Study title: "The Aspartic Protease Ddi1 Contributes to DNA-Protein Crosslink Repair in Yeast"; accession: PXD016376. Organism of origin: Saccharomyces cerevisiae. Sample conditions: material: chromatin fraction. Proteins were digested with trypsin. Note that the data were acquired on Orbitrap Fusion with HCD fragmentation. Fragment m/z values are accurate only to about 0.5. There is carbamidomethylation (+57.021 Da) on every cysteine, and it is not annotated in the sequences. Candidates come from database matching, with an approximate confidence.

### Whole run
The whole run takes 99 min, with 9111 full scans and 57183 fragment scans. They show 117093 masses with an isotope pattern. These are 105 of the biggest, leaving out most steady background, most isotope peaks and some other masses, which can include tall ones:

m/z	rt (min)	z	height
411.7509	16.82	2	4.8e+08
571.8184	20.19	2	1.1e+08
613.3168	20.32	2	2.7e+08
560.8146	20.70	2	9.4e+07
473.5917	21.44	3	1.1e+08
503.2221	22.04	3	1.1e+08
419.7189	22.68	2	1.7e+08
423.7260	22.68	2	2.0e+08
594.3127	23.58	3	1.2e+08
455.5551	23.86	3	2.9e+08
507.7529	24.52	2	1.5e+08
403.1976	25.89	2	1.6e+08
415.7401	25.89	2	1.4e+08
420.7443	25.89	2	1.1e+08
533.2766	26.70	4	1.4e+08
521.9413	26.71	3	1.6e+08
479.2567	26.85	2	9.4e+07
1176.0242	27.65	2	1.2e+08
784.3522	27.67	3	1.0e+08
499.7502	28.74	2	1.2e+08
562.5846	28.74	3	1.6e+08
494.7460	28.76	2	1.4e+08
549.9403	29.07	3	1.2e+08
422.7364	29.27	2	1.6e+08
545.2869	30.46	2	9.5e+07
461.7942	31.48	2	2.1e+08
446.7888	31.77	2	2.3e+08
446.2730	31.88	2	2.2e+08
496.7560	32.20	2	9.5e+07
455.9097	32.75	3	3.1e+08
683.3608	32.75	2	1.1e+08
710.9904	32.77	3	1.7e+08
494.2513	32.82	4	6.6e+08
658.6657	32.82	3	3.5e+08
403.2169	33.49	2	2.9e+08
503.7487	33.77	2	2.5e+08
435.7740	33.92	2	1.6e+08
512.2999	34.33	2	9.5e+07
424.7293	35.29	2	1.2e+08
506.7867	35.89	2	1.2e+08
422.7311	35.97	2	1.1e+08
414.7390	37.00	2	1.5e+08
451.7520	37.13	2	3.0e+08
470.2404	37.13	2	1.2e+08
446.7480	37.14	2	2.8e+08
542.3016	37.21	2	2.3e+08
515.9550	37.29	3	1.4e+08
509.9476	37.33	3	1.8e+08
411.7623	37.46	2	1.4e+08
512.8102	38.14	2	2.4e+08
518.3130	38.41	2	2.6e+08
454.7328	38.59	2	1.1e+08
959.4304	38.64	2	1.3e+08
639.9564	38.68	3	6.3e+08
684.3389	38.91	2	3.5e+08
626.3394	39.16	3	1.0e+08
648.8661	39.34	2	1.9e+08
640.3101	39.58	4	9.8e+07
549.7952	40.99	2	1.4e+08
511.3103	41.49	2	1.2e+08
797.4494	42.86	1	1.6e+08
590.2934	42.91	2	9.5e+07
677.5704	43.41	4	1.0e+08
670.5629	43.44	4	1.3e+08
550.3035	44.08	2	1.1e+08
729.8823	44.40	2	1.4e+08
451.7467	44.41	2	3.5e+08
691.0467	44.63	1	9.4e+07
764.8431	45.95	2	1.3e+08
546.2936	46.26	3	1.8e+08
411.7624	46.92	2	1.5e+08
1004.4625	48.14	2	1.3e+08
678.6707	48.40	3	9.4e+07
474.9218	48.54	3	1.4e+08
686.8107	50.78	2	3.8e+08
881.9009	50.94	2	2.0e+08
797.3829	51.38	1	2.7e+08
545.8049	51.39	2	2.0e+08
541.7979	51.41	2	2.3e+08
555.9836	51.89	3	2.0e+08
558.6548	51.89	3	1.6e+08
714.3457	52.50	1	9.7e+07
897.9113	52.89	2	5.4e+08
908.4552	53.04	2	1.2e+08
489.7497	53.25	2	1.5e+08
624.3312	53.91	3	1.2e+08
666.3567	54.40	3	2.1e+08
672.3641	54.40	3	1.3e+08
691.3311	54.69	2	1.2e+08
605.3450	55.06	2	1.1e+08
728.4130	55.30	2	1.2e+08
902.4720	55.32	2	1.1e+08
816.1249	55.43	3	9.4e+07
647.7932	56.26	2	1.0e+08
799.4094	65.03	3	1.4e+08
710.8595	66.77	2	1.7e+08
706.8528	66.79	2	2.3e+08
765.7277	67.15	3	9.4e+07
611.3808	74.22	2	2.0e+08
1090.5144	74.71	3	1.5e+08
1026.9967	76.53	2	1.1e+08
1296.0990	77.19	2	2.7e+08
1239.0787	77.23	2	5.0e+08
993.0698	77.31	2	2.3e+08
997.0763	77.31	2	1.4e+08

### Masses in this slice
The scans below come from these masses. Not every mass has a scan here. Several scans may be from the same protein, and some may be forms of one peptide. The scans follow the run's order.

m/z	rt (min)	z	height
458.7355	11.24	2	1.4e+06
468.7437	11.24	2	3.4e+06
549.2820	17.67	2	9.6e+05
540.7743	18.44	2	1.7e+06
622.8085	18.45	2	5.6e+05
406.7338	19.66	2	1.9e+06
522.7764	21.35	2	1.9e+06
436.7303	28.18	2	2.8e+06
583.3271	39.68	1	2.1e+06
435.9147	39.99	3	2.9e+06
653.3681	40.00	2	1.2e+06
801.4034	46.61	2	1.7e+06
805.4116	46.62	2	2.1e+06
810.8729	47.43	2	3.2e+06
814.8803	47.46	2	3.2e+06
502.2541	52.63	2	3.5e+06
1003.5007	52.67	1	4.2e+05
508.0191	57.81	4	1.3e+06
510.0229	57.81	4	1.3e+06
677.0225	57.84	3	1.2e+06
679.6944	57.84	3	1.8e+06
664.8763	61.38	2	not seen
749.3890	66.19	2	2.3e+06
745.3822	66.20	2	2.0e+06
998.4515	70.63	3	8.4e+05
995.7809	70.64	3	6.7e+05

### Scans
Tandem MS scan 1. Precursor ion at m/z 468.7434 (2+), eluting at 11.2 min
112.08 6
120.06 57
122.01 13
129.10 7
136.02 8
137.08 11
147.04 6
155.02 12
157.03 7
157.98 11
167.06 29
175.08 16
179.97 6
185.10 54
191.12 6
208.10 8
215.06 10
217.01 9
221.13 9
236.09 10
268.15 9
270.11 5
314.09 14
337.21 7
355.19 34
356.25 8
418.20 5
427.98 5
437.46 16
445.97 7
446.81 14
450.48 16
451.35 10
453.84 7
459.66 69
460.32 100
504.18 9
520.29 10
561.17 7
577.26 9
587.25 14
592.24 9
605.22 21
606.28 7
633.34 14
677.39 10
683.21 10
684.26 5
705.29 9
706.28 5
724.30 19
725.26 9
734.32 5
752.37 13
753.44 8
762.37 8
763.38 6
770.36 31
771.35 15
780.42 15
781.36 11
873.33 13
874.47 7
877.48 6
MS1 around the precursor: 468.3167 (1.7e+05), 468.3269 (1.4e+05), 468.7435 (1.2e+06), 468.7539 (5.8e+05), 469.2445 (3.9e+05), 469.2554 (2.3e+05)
Rank 1: R[+10.0083]SYSTFR[+10.0083]
Assignment confidence: high
Assignments:
mz,ion
185.10,y1
520.29,y4
683.21,y5
770.36,y6
504.18,b4
605.22,b5
752.37,b6
167.06,y1-H2O
314.09,y2-H2O
236.09,b2-H2O
587.25,b5-H2O
734.32,b6-H2O
459.66,precursor-H2O++
120.06,imm. F
136.02,imm. Y
606.28,b5 M+1
684.26,y5 M+1
771.35,y6 M+1

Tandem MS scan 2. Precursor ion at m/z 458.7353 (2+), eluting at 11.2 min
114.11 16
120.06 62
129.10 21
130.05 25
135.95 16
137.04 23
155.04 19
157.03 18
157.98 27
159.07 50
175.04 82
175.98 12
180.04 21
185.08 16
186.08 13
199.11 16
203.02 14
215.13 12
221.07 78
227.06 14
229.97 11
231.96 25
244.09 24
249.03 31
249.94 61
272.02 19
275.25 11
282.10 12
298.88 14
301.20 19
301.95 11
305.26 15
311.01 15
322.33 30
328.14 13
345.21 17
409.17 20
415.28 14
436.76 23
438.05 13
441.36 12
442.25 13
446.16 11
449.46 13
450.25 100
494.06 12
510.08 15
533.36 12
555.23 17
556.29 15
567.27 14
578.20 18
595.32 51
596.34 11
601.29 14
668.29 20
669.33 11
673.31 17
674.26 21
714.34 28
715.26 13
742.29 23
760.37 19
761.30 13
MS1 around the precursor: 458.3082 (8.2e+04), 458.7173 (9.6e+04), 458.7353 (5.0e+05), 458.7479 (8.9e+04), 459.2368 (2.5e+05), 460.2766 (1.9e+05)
Rank 1: RSYSTFR
Assignment confidence: high
Assignments:
mz,ion
175.04,y1
322.33,y2
510.08,y4
673.31,y5
760.37,y6
244.09,b2
595.32,b5
742.29,b6
227.06,b2-NH3
578.20,b5-NH3
129.10,a1
120.06,imm. F
135.95,imm. Y
596.34,b5 M+1

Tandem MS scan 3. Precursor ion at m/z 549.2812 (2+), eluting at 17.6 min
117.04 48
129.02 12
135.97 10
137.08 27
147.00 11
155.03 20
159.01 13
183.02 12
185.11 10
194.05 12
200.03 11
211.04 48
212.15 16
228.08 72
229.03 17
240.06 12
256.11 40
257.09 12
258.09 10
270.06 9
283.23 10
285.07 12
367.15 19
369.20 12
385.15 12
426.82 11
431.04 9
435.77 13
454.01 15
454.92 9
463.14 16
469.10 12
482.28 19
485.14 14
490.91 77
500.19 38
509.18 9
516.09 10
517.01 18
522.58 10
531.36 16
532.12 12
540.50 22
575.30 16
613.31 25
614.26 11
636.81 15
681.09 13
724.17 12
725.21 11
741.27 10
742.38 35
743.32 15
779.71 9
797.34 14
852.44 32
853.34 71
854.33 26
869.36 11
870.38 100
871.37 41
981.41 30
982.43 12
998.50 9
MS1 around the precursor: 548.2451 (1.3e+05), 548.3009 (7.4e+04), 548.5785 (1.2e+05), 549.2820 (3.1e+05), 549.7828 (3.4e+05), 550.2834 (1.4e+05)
Rank 1: VQQELDETK[+8.0142]
Assignment confidence: high
Assignments:
mz,ion
155.03,y1
256.11,y2
385.15,y3
500.19,y4
613.31,y5
742.38,y6
870.38,y7
435.77,y7++
998.50,y8
228.08,b2
485.14,b4
137.08,y1-H2O
367.15,y3-H2O
853.34,y7-NH3
981.41,y8-NH3
211.04,b2-NH3
200.03,a2
540.50,precursor-H2O++
614.26,y5 M+1
743.32,y6 M+1
854.33,y7-NH3 M+1
871.37,y7 M+1
982.43,y8-NH3 M+1

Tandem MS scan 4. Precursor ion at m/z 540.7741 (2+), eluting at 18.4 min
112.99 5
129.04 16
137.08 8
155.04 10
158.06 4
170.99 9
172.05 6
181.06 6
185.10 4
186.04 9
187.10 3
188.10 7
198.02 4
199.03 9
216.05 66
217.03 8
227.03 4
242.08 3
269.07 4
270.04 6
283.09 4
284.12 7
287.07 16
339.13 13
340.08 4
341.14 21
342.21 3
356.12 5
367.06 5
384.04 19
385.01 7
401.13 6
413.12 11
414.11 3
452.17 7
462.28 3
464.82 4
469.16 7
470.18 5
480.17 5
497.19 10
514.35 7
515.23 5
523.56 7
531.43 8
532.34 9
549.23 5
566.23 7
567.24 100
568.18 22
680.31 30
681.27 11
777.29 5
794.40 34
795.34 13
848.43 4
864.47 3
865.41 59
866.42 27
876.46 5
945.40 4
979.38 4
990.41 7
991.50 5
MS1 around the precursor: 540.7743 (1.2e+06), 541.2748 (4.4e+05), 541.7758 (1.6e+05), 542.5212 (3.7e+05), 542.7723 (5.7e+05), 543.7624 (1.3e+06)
Rank 1: TNANLPEGEK[+8.0142]
Assignment confidence: high
Assignments:
mz,ion
155.04,y1
284.12,y2
341.14,y3
470.18,y4
567.24,y5
680.31,y6
794.40,y7
865.41,y8
979.38,y9
216.05,b2
287.07,b3
401.13,b4
514.35,b5
137.08,y1-H2O
452.17,y4-H2O
549.23,y5-H2O
777.29,y7-NH3
848.43,y8-NH3
198.02,b2-H2O
199.03,b2-NH3
269.07,b3-H2O
270.04,b3-NH3
384.04,b4-NH3
497.19,b5-NH3
188.10,a2
385.01,b4-NH3 M+1
568.18,y5 M+1
681.27,y6 M+1
795.34,y7 M+1
866.42,y8 M+1

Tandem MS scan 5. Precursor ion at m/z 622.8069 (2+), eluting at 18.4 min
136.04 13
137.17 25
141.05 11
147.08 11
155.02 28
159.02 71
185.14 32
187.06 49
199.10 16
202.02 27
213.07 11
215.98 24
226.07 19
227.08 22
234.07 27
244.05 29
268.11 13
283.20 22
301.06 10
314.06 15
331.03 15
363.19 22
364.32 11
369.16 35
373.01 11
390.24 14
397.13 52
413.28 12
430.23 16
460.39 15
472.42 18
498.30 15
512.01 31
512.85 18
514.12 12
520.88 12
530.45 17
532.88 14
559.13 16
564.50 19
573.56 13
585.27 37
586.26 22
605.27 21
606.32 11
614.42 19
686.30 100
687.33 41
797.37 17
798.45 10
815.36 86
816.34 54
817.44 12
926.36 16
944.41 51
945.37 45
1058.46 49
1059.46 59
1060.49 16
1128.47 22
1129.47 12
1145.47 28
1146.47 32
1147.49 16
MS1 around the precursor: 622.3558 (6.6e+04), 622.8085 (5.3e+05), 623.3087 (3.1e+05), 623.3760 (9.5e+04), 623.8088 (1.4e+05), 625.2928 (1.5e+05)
Rank 1: VSNEETSETIK[+8.0142]
Assignment confidence: high
Assignments:
mz,ion
155.02,y1
268.11,y2
369.16,y3
498.30,y4
585.27,y5
686.30,y6
815.36,y7
944.41,y8
1058.46,y9
1145.47,y10
187.06,b2
301.06,b3
430.23,b4
559.13,b5
797.37,y7-H2O
926.36,y8-H2O
1128.47,y10-NH3
159.02,a2
687.33,y6 M+1
798.45,y7-H2O M+1
816.34,y7 M+1
1129.47,y10-NH3 M+1

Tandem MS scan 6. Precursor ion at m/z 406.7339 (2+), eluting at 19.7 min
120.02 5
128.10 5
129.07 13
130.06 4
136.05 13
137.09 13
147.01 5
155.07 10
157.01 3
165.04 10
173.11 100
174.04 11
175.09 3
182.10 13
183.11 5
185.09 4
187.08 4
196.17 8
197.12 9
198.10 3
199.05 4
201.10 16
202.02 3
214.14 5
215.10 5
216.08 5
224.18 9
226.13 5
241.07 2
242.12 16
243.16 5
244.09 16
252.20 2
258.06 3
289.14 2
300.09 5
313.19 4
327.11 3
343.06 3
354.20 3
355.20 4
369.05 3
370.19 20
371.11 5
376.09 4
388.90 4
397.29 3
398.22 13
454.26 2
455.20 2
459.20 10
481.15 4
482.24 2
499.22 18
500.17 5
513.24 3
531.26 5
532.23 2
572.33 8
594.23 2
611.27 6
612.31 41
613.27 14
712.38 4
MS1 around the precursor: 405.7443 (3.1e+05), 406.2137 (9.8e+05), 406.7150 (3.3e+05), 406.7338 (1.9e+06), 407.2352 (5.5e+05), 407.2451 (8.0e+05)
Rank 1: SIIEGASK[+8.0142]
Assignment confidence: high
Assignments:
mz,ion
155.07,y1
242.12,y2
313.19,y3
370.19,y4
499.22,y5
612.31,y6
201.10,b2
137.09,y1-H2O
224.18,y2-H2O
173.11,a2
371.11,y4 M+1
613.27,y6 M+1

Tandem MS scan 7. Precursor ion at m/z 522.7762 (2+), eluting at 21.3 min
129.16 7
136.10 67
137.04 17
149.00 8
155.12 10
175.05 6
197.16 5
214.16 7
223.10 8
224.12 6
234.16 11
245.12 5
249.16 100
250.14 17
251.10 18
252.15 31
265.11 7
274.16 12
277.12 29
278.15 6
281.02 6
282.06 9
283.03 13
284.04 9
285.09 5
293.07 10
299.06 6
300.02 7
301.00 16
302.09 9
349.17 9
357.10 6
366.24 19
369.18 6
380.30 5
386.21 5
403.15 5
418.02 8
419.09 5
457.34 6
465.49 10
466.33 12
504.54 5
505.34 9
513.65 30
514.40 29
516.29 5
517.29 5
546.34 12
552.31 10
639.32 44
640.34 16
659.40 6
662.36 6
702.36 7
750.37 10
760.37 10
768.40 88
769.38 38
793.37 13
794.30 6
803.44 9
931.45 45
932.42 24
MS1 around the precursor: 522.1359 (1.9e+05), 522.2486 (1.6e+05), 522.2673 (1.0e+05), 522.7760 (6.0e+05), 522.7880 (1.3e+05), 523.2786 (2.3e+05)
Rank 1: IYESSVNPK[+8.0142]
Assignment confidence: high
Assignments:
mz,ion
155.12,y1
252.15,y2
366.24,y3
552.31,y5
639.32,y6
768.40,y7
931.45,y8
466.33,y8++
277.12,b2
793.37,b7
234.16,y2-H2O
349.17,y3-NH3
750.37,y7-H2O
249.16,a2
513.65,precursor-H2O++
136.10,imm. Y
640.34,y6 M+1
769.38,y7 M+1
794.30,b7 M+1
932.42,y8 M+1

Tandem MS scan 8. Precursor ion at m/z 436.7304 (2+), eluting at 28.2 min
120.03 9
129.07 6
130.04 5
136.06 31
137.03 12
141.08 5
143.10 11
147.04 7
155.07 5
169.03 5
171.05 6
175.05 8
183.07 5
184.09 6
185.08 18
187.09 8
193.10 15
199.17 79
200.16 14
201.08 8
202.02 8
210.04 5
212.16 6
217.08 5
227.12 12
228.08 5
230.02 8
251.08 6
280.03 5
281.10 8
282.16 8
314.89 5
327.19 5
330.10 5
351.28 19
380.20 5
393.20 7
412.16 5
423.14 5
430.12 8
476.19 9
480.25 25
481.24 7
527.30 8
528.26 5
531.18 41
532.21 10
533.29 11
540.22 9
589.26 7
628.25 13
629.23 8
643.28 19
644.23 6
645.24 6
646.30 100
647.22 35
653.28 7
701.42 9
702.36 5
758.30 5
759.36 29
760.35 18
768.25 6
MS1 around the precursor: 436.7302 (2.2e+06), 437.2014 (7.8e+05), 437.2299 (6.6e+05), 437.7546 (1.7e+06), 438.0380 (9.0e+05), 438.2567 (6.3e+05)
Rank 1: LLDTMNR[+10.0083]
Assignment confidence: high
Assignments:
mz,ion
185.08,y1
430.12,y3
531.18,y4
646.30,y5
759.36,y6
227.12,b2
281.10,y2-H2O
282.16,y2-NH3
412.16,y3-H2O
628.25,y5-H2O
199.17,a2
532.21,y4 M+1
647.22,y5 M+1
760.35,y6 M+1

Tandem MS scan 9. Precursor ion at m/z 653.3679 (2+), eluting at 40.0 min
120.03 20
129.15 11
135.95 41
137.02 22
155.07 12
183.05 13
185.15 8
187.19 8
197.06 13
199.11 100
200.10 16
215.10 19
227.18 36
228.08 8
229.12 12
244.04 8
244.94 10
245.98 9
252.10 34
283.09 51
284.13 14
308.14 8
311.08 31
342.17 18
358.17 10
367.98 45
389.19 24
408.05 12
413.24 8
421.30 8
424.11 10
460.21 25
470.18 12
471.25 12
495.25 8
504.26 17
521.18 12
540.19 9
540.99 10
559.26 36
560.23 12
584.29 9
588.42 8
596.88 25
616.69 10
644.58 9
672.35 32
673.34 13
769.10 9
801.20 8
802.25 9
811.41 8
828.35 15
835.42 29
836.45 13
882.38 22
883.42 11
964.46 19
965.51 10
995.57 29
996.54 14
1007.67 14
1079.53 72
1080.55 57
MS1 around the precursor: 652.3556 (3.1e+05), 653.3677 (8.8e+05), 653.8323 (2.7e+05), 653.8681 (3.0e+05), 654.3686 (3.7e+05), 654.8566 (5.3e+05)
Rank 1: ILDEYLVAHPK[+8.0142]
Assignment confidence: high
Assignments:
mz,ion
155.07,y1
252.10,y2
389.19,y3
460.21,y4
559.26,y5
672.35,y6
835.42,y7
964.46,y8
1079.53,y9
540.19,y9++
596.88,y10++
227.18,b2
342.17,b3
471.25,b4
828.35,b7-H2O
199.11,a2
644.58,precursor-H2O++
135.95,imm. Y
560.23,y5 M+1
673.34,y6 M+1
836.45,y7 M+1
965.51,y8 M+1
1080.55,y9 M+1

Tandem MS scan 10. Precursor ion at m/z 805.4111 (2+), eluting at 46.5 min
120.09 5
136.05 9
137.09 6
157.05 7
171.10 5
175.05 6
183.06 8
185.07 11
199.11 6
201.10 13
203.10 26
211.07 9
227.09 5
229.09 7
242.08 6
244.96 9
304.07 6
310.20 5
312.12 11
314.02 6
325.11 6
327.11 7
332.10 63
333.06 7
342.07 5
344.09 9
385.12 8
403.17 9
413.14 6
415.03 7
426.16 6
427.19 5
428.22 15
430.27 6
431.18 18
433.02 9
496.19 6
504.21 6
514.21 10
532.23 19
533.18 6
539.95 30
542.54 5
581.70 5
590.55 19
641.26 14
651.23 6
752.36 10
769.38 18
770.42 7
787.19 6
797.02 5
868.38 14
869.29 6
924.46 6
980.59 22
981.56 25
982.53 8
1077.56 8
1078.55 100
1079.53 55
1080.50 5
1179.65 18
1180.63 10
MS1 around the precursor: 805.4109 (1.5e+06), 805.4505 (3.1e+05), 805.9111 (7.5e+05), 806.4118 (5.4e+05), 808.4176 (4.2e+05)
Rank 1: SDEVTPLVQNVTGDK[+8.0142]
Assignment confidence: high
Assignments:
mz,ion
327.11,y3
428.22,y4
641.26,y6
769.38,y7
385.12,y7++
868.38,y8
981.56,y9
1078.55,y10
539.95,y10++
1179.65,y11
590.55,y11++
203.10,b2
332.10,b3
431.18,b4
532.23,b5
310.20,y3-NH3
752.36,y7-NH3
185.07,b2-H2O
314.02,b3-H2O
413.14,b4-H2O
514.21,b5-H2O
175.05,a2
304.07,a3
403.17,a4
504.21,a5
533.18,b5 M+1
770.42,y7 M+1
869.29,y8 M+1
982.53,y9 M+1
1079.53,y10 M+1
1180.63,y11 M+1

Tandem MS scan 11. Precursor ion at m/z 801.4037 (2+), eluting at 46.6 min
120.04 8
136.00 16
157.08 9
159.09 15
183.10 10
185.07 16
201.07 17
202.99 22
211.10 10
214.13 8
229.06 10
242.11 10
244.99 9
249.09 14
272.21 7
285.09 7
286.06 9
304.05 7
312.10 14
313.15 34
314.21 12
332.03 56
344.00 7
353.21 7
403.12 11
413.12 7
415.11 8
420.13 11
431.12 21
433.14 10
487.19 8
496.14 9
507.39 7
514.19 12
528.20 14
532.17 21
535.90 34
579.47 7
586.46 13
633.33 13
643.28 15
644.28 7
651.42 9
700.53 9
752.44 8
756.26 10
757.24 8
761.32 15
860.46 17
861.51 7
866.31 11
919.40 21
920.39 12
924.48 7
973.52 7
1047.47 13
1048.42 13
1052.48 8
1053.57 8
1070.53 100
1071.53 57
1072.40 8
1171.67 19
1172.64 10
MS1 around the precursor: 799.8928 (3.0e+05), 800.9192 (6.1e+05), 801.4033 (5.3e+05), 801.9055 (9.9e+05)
Against scan 10, the neutral mass is about 8.01 Da lighter. Shared peaks include that scan's b2, b3, b4 and b5. Moved by the same mass: that scan's y4 to 420.13, y6 to 633.33, y7 to 761.32, y8 to 860.46, y9 to 973.52.
Rank 1: SDEVTPLVQNVTGDK
Assignment confidence: high
Assignments:
mz,ion
420.13,y4
633.33,y6
761.32,y7
860.46,y8
973.52,y9
487.19,y9++
1070.53,y10
535.90,y10++
1171.67,y11
586.46,y11++
700.53,y13++
202.99,b2
332.03,b3
431.12,b4
532.17,b5
1052.48,y10-H2O
185.07,b2-H2O
413.12,b4-H2O
514.19,b5-H2O
304.05,a3
403.12,a4 or y4-NH3
861.51,y8 M+1
1071.53,y10 M+1
1172.64,y11 M+1

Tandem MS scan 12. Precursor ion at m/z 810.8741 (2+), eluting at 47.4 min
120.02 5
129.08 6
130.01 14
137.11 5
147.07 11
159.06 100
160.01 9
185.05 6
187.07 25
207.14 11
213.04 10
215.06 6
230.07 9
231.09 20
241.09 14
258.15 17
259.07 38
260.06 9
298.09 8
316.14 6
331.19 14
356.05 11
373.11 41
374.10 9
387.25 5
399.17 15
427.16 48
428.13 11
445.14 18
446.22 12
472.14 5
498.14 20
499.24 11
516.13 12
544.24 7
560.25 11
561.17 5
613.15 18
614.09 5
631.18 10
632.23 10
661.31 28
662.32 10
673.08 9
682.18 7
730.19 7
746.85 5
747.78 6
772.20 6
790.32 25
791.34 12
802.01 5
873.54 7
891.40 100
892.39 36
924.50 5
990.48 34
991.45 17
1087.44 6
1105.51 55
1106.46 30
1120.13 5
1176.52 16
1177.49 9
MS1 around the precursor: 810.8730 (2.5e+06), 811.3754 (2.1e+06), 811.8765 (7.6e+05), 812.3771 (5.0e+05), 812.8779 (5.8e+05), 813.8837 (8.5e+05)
Rank 1: EEWADVTETNDALK
Assignment confidence: high
Assignments:
mz,ion
147.07,y1
331.19,y3
446.22,y4
560.25,y5
661.31,y6
790.32,y7
891.40,y8
990.48,y9
1105.51,y10
1176.52,y11
746.85,y13++
259.07,b2
445.14,b3
516.13,b4
631.18,b5
730.19,b6
129.08,y1-H2O
130.01,y1-NH3
772.20,y7-H2O
1087.44,y10-H2O
544.24,y10-H2O++
241.09,b2-H2O
427.16,b3-H2O
498.14,b4-H2O
613.15,b5-H2O
231.09,a2
802.01,precursor-H2O++
159.06,imm. W
428.13,b3-H2O M+1
561.17,y5 M+1
614.09,b5-H2O M+1
662.32,y6 M+1
791.34,y7 M+1
892.39,y8 M+1
991.45,y9 M+1
1106.46,y10 M+1
1177.49,y11 M+1

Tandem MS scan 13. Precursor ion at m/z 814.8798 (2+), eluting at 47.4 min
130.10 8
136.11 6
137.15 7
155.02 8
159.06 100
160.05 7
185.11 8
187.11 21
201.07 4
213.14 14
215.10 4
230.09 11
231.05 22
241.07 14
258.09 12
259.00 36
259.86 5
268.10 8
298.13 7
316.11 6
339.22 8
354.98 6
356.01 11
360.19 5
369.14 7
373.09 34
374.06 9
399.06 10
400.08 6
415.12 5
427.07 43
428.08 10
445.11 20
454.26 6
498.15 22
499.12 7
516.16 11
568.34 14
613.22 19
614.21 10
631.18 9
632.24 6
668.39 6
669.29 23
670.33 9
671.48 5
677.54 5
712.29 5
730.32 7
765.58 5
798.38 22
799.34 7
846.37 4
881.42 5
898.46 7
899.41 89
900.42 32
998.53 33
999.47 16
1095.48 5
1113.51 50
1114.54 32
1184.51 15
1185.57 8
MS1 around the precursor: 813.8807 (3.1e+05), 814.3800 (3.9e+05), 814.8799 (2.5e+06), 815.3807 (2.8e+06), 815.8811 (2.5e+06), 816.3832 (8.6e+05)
Relative to scan 12, the neutral mass is about 8.01 Da heavier. Shared peaks include scan 12's b2, b3, b4, b5 and b6. Shifted by that mass: scan 12's y1 to 155.02, y3 to 339.22, y4 to 454.26, y5 to 568.34, y6 to 669.29.
Rank 1: EEWADVTETNDALK[+8.0142]
Assignment confidence: high
Assignments:
mz,ion
155.02,y1
268.10,y2
339.22,y3
454.26,y4
568.34,y5
669.29,y6
798.38,y7
899.41,y8
998.53,y9
1113.51,y10
1184.51,y11
259.00,b2
445.11,b3
516.16,b4
631.18,b5
730.32,b6
137.15,y1-H2O
881.42,y8-H2O
1095.48,y10-H2O
241.07,b2-H2O
427.07,b3-H2O
498.15,b4-H2O
613.22,b5-H2O
712.29,b6-H2O
231.05,a2
159.06,imm. W
428.08,b3-H2O M+1
670.33,y6 M+1
799.34,y7 M+1
900.42,y8 M+1
999.47,y9 M+1
1114.54,y10 M+1
1185.57,y11 M+1

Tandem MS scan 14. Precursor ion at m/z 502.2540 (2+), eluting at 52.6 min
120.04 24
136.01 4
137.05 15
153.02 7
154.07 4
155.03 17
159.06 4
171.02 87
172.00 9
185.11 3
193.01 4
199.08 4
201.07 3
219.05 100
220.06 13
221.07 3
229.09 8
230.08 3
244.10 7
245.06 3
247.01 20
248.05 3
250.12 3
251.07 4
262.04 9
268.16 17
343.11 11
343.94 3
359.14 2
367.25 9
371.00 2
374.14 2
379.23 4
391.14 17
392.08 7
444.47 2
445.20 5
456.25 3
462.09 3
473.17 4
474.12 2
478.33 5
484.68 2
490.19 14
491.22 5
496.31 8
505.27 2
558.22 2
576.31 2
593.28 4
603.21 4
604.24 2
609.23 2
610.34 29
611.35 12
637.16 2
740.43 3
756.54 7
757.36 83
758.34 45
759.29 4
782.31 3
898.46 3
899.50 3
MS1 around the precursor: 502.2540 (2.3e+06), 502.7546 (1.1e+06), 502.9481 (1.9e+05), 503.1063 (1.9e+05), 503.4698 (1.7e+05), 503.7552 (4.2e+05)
Rank 1: DMFNEVLK[+8.0142]
Assignment confidence: high
Assignments:
mz,ion
155.03,y1
268.16,y2
367.25,y3
496.31,y4
610.34,y5
757.36,y6
379.23,y6++
247.01,b2
637.16,b5
137.05,y1-H2O
250.12,y2-H2O
478.33,y4-H2O
593.28,y5-NH3
740.43,y6-NH3
229.09,b2-H2O
490.19,b4-H2O
219.05,a2
609.23,a5
120.04,imm. F
611.35,y5 M+1
758.34,y6 M+1

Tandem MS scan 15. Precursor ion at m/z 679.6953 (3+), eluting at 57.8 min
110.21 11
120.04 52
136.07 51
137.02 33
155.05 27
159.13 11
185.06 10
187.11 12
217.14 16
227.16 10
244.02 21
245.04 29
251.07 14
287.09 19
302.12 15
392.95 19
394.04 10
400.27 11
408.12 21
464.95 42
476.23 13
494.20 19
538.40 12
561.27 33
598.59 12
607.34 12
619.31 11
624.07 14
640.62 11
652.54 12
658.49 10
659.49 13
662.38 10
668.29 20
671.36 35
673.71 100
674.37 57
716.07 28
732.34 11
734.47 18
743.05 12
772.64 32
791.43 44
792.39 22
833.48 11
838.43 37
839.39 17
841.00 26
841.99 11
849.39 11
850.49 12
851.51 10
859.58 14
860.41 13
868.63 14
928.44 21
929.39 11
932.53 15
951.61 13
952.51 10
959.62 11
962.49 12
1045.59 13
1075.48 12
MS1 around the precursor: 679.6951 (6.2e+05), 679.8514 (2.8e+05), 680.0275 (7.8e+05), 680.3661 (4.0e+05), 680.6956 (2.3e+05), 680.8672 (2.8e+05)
Rank 1: ENLHILELFHGPTYAFK[+8.0142]
Assignment confidence: high
Assignments:
mz,ion
155.05,y1
302.12,y2
187.11,y3++
734.47,y6
791.43,y7
928.44,y8
464.95,y8++
1075.48,y9
538.40,y9++
659.49,y11++
716.07,y12++
772.64,y13++
841.00,y14++
561.27,y14+++
244.02,b2
494.20,b4
607.34,b5
849.39,b7
962.49,b8
624.07,b10++
652.54,b11++
868.63,b15++
619.31,y5-H2O
476.23,b4-H2O
859.58,b15-H2O++
673.71,precursor-H2O+++
120.04,imm. F
136.07,imm. Y
792.39,y7 M+1
929.39,y8 M+1

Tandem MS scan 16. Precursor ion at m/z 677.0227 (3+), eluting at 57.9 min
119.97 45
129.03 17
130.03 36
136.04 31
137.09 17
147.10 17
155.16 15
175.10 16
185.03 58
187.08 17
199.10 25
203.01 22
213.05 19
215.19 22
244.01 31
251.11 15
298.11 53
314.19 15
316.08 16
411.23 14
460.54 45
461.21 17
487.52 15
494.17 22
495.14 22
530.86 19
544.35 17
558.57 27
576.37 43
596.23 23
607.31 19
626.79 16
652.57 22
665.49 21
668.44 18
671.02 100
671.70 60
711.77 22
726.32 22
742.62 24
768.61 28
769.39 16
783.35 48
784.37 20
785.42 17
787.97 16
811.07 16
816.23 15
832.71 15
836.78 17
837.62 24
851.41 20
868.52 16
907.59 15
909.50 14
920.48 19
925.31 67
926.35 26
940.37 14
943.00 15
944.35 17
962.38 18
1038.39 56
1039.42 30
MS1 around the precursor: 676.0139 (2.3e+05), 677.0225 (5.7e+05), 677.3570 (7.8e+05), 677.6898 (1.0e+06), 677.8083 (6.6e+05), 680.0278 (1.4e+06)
Against scan 15, this peptide measures about 8.02 Da lighter. The peaks in common include scan 15's b2, b4, b5, b8, b11++ and b15++. Moved by the same mass, divided by the ion's charge: that scan's y1 to 147.10, y6 to 726.32, y7 to 783.35, y8 to 920.48, y8++ to 460.54.
Rank 1: ENLHILELFHGPTYAFK
Assignment confidence: high
Assignments:
mz,ion
147.10,y1
726.32,y6
783.35,y7
920.48,y8
460.54,y8++
711.77,y12++
768.61,y13++
836.78,y14++
558.57,y14+++
596.23,y15+++
244.01,b2
494.17,b4
607.31,b5
962.38,b8
652.57,b11++
868.52,b15++
129.03,y1-H2O
671.02,precursor-H2O+++
119.97,imm. F
136.04,imm. Y
784.37,y7 M+1

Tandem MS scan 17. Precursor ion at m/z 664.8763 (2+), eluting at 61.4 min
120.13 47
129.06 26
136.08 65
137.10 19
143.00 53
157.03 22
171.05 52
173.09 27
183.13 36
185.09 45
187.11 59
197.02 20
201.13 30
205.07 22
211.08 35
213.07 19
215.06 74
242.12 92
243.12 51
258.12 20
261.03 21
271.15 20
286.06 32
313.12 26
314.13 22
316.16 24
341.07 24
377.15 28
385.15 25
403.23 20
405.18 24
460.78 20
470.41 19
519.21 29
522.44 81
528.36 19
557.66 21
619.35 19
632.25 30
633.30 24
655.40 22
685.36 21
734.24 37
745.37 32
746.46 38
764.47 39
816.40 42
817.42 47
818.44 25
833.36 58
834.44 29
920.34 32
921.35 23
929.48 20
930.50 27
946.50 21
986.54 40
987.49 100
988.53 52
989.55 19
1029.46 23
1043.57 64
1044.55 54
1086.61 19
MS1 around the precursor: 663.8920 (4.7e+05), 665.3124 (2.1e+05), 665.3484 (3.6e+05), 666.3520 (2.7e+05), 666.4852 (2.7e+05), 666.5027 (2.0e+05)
Rank 1: TLAPIVDFSLSR[+10.0083]
Assignment confidence: high
Assignments:
mz,ion
185.09,y1
385.15,y3
619.35,y5
734.24,y6
833.36,y7
946.50,y8
1043.57,y9
522.44,y9++
557.66,y10++
215.06,b2
286.06,b3
929.48,y8-NH3
197.02,b2-H2O
187.11,a2
258.12,a3
120.13,imm. F
834.44,y7 M+1

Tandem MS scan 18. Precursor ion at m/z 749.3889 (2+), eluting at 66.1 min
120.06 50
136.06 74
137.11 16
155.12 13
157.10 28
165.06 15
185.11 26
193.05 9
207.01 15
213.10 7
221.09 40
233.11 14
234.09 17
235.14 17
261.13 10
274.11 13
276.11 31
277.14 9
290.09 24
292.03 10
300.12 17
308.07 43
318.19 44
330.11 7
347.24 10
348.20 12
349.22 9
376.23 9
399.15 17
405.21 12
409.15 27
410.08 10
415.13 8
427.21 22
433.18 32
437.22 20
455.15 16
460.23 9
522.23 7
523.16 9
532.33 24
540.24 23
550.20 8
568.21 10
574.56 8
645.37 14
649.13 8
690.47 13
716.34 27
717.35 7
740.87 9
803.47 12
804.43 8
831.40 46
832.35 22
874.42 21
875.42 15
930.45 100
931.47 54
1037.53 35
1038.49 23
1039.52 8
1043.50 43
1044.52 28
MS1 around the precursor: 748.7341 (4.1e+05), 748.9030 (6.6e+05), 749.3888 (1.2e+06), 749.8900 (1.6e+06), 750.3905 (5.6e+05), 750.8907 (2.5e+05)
Rank 1: YGSFIVDALVDYK[+8.0142]
Assignment confidence: high
Assignments:
mz,ion
155.12,y1
318.19,y2
433.18,y3
532.33,y4
645.37,y5
716.34,y6
831.40,y7
930.45,y8
1043.50,y9
522.23,y9++
221.09,b2
308.07,b3
455.15,b4
568.21,b5
300.12,y2-H2O
415.13,y3-H2O
290.09,b3-H2O
437.22,b4-H2O
550.20,b5-H2O
193.05,a2
427.21,a4
540.24,a5
120.06,imm. F
717.35,y6 M+1
832.35,y7 M+1
931.47,y8 M+1
1044.52,y9 M+1

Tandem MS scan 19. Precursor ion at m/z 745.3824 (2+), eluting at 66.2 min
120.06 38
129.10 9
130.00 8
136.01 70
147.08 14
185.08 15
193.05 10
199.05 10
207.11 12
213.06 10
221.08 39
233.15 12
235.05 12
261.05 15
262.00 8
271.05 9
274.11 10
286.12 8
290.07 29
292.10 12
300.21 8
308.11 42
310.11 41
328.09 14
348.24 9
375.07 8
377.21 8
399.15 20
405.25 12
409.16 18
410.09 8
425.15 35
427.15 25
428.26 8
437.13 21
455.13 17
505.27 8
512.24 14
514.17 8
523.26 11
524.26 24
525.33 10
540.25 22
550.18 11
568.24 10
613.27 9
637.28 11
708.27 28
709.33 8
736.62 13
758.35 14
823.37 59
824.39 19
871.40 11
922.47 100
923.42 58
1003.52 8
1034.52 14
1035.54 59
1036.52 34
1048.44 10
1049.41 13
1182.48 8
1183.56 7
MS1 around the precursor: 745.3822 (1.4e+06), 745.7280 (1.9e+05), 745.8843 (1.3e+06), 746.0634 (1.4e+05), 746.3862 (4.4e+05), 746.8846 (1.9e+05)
Compared with scan 18, this peptide measures about 8.01 Da lighter. Recurring here: scan 18's b2, b3, b4 and b5. Moved by the same mass: that scan's y1 to 147.08, y2 to 310.11, y3 to 425.15, y4 to 524.26, y5 to 637.28.
Rank 1: YGSFIVDALVDYK
Assignment confidence: high
Assignments:
mz,ion
147.08,y1
310.11,y2
425.15,y3
524.26,y4
637.28,y5
708.27,y6
823.37,y7
922.47,y8
1035.54,y9
1182.48,y10
221.08,b2
308.11,b3
455.13,b4
568.24,b5
129.10,y1-H2O
292.10,y2-H2O
290.07,b3-H2O
437.13,b4-H2O
550.18,b5-H2O
193.05,a2
427.15,a4
540.25,a5
736.62,precursor-H2O++
120.06,imm. F
525.33,y4 M+1
709.33,y6 M+1
824.39,y7 M+1
923.42,y8 M+1
1036.52,y9 M+1
1183.56,y10 M+1

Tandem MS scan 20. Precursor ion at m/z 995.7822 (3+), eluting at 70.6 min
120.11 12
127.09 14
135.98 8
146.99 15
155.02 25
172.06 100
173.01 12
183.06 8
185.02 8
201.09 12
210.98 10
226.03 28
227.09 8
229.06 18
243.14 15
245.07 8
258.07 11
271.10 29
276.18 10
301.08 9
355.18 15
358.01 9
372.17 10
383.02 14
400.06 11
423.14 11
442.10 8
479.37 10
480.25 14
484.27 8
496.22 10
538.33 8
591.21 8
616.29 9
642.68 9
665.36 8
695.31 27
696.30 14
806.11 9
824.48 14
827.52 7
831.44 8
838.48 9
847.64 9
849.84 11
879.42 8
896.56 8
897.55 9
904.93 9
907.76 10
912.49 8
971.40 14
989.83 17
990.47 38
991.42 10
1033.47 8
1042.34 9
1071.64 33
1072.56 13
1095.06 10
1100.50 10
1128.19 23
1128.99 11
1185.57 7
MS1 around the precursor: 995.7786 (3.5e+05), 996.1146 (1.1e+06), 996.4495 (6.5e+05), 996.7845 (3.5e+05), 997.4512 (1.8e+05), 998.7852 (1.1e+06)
Rank 1: GNVEESDLYGIDHDLIDEFESQGFEK
Assignment confidence: high
Assignments:
mz,ion
146.99,y1
276.18,y2
423.14,y3
480.25,y4
695.31,y6
824.48,y7
971.40,y8
1100.50,y9
847.64,y14++
904.93,y15++
1071.64,y18++
1128.19,y19++
1185.57,y20++
172.06,b2
271.10,b3
400.06,b4
616.29,b6
258.07,y2-H2O
591.21,y5-NH3
838.48,y14-H2O++
155.02,b2-NH3
243.14,a3
372.17,a4
120.11,imm. F
135.98,imm. Y
696.30,y6 M+1

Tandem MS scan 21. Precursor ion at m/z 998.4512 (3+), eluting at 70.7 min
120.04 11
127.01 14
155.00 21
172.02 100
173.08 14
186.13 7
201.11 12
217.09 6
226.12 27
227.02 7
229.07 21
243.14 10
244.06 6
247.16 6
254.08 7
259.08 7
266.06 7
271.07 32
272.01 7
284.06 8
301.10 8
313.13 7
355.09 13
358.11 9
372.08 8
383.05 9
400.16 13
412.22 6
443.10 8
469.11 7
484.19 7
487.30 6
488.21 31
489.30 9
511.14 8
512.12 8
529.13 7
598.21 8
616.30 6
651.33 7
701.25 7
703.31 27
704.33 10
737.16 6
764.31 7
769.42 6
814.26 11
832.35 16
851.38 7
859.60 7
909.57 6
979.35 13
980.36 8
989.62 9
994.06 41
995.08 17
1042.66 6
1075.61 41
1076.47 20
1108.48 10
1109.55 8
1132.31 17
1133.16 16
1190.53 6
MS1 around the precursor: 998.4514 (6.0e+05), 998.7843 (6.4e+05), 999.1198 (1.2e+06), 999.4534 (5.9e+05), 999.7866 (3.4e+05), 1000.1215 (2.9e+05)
Compared with scan 20, this peptide measures about 8.01 Da heavier. Shared peaks include that scan's b2, b3 and b4. Shifted by that mass: that scan's y2 to 284.06, y4 to 488.21, y6 to 703.31, y7 to 832.35, y9 to 1108.48.
Rank 1: GNVEESDLYGIDHDLIDEFESQGFEK[+8.0142]
Assignment confidence: high
Assignments:
mz,ion
284.06,y2
488.21,y4
703.31,y6
832.35,y7
1108.48,y9
851.38,y14++
994.06,y17++
1075.61,y18++
1132.31,y19++
172.02,b2
271.07,b3
400.16,b4
529.13,b5
266.06,y2-H2O
814.26,y7-H2O
254.08,b3-NH3
383.05,b4-NH3
511.14,b5-H2O
512.12,b5-NH3
598.21,b6-H2O
243.14,a3
155.00,y1 or b2-NH3
979.35,y8 or a9
120.04,imm. F
489.30,y4 M+1
704.33,y6 M+1
1109.55,y9 M+1

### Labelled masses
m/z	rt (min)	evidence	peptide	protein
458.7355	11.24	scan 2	RSYSTFR	THR4
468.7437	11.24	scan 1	R[+10.0083]SYSTFR[+10.0083]	THR4
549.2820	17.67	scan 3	VQQELDETK[+8.0142]	YKT6
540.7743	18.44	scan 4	TNANLPEGEK[+8.0142]	THR4
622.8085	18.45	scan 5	VSNEETSETIK[+8.0142]	THR4
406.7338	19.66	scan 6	SIIEGASK[+8.0142]	THR4
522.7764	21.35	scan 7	IYESSVNPK[+8.0142]	THR4
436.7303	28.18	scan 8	LLDTMNR[+10.0083]	ACC1
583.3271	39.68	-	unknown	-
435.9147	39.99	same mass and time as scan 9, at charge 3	ILDEYLVAHPK[+8.0142]	YKT6
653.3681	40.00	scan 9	ILDEYLVAHPK[+8.0142]	YKT6
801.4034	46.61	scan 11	SDEVTPLVQNVTGDK	THR4
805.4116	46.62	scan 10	SDEVTPLVQNVTGDK[+8.0142]	THR4
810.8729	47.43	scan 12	EEWADVTETNDALK	YKT6
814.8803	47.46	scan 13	EEWADVTETNDALK[+8.0142]	YKT6
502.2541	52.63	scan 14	DMFNEVLK[+8.0142]	ACC1
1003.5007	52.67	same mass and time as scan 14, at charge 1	DMFNEVLK[+8.0142]	ACC1
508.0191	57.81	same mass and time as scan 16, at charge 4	ENLHILELFHGPTYAFK	THR4
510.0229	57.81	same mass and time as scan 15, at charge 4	ENLHILELFHGPTYAFK[+8.0142]	THR4
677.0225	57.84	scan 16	ENLHILELFHGPTYAFK	THR4
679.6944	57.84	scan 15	ENLHILELFHGPTYAFK[+8.0142]	THR4
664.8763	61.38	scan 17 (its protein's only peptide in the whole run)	TLAPIVDFSLSR[+10.0083]	MPD1 (rests on one peptide)
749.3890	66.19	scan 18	YGSFIVDALVDYK[+8.0142]	ACC1 (or a close relative)
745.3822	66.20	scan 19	YGSFIVDALVDYK	ACC1 (or a close relative)
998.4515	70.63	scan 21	GNVEESDLYGIDHDLIDEFESQGFEK[+8.0142]	UBC1
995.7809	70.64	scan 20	GNVEESDLYGIDHDLIDEFESQGFEK	UBC1

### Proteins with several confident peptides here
- Scans 1, 2, 4, 5, 6, 7, 10, 11, 15 and 16: 7 peptides of Threonine synthase (THR4, P16120). These scans cover residues 86-124, 142-151, 381-388, 395-405 and 407-415 of its 514 residues.
- Scans 3, 9, 12 and 13: 3 peptides of Synaptobrevin homolog YKT6 (YKT6, P36015). These scans cover residues 97-121 and 144-152 of its 200 residues.
- Scans 8, 14, 18 and 19: 3 peptides of Acetyl-CoA carboxylase (ACC1, Q00955). These scans cover residues 1962-1982 and 2040-2046 of its 2233 residues. 1 of the peptides could also come from a close relative.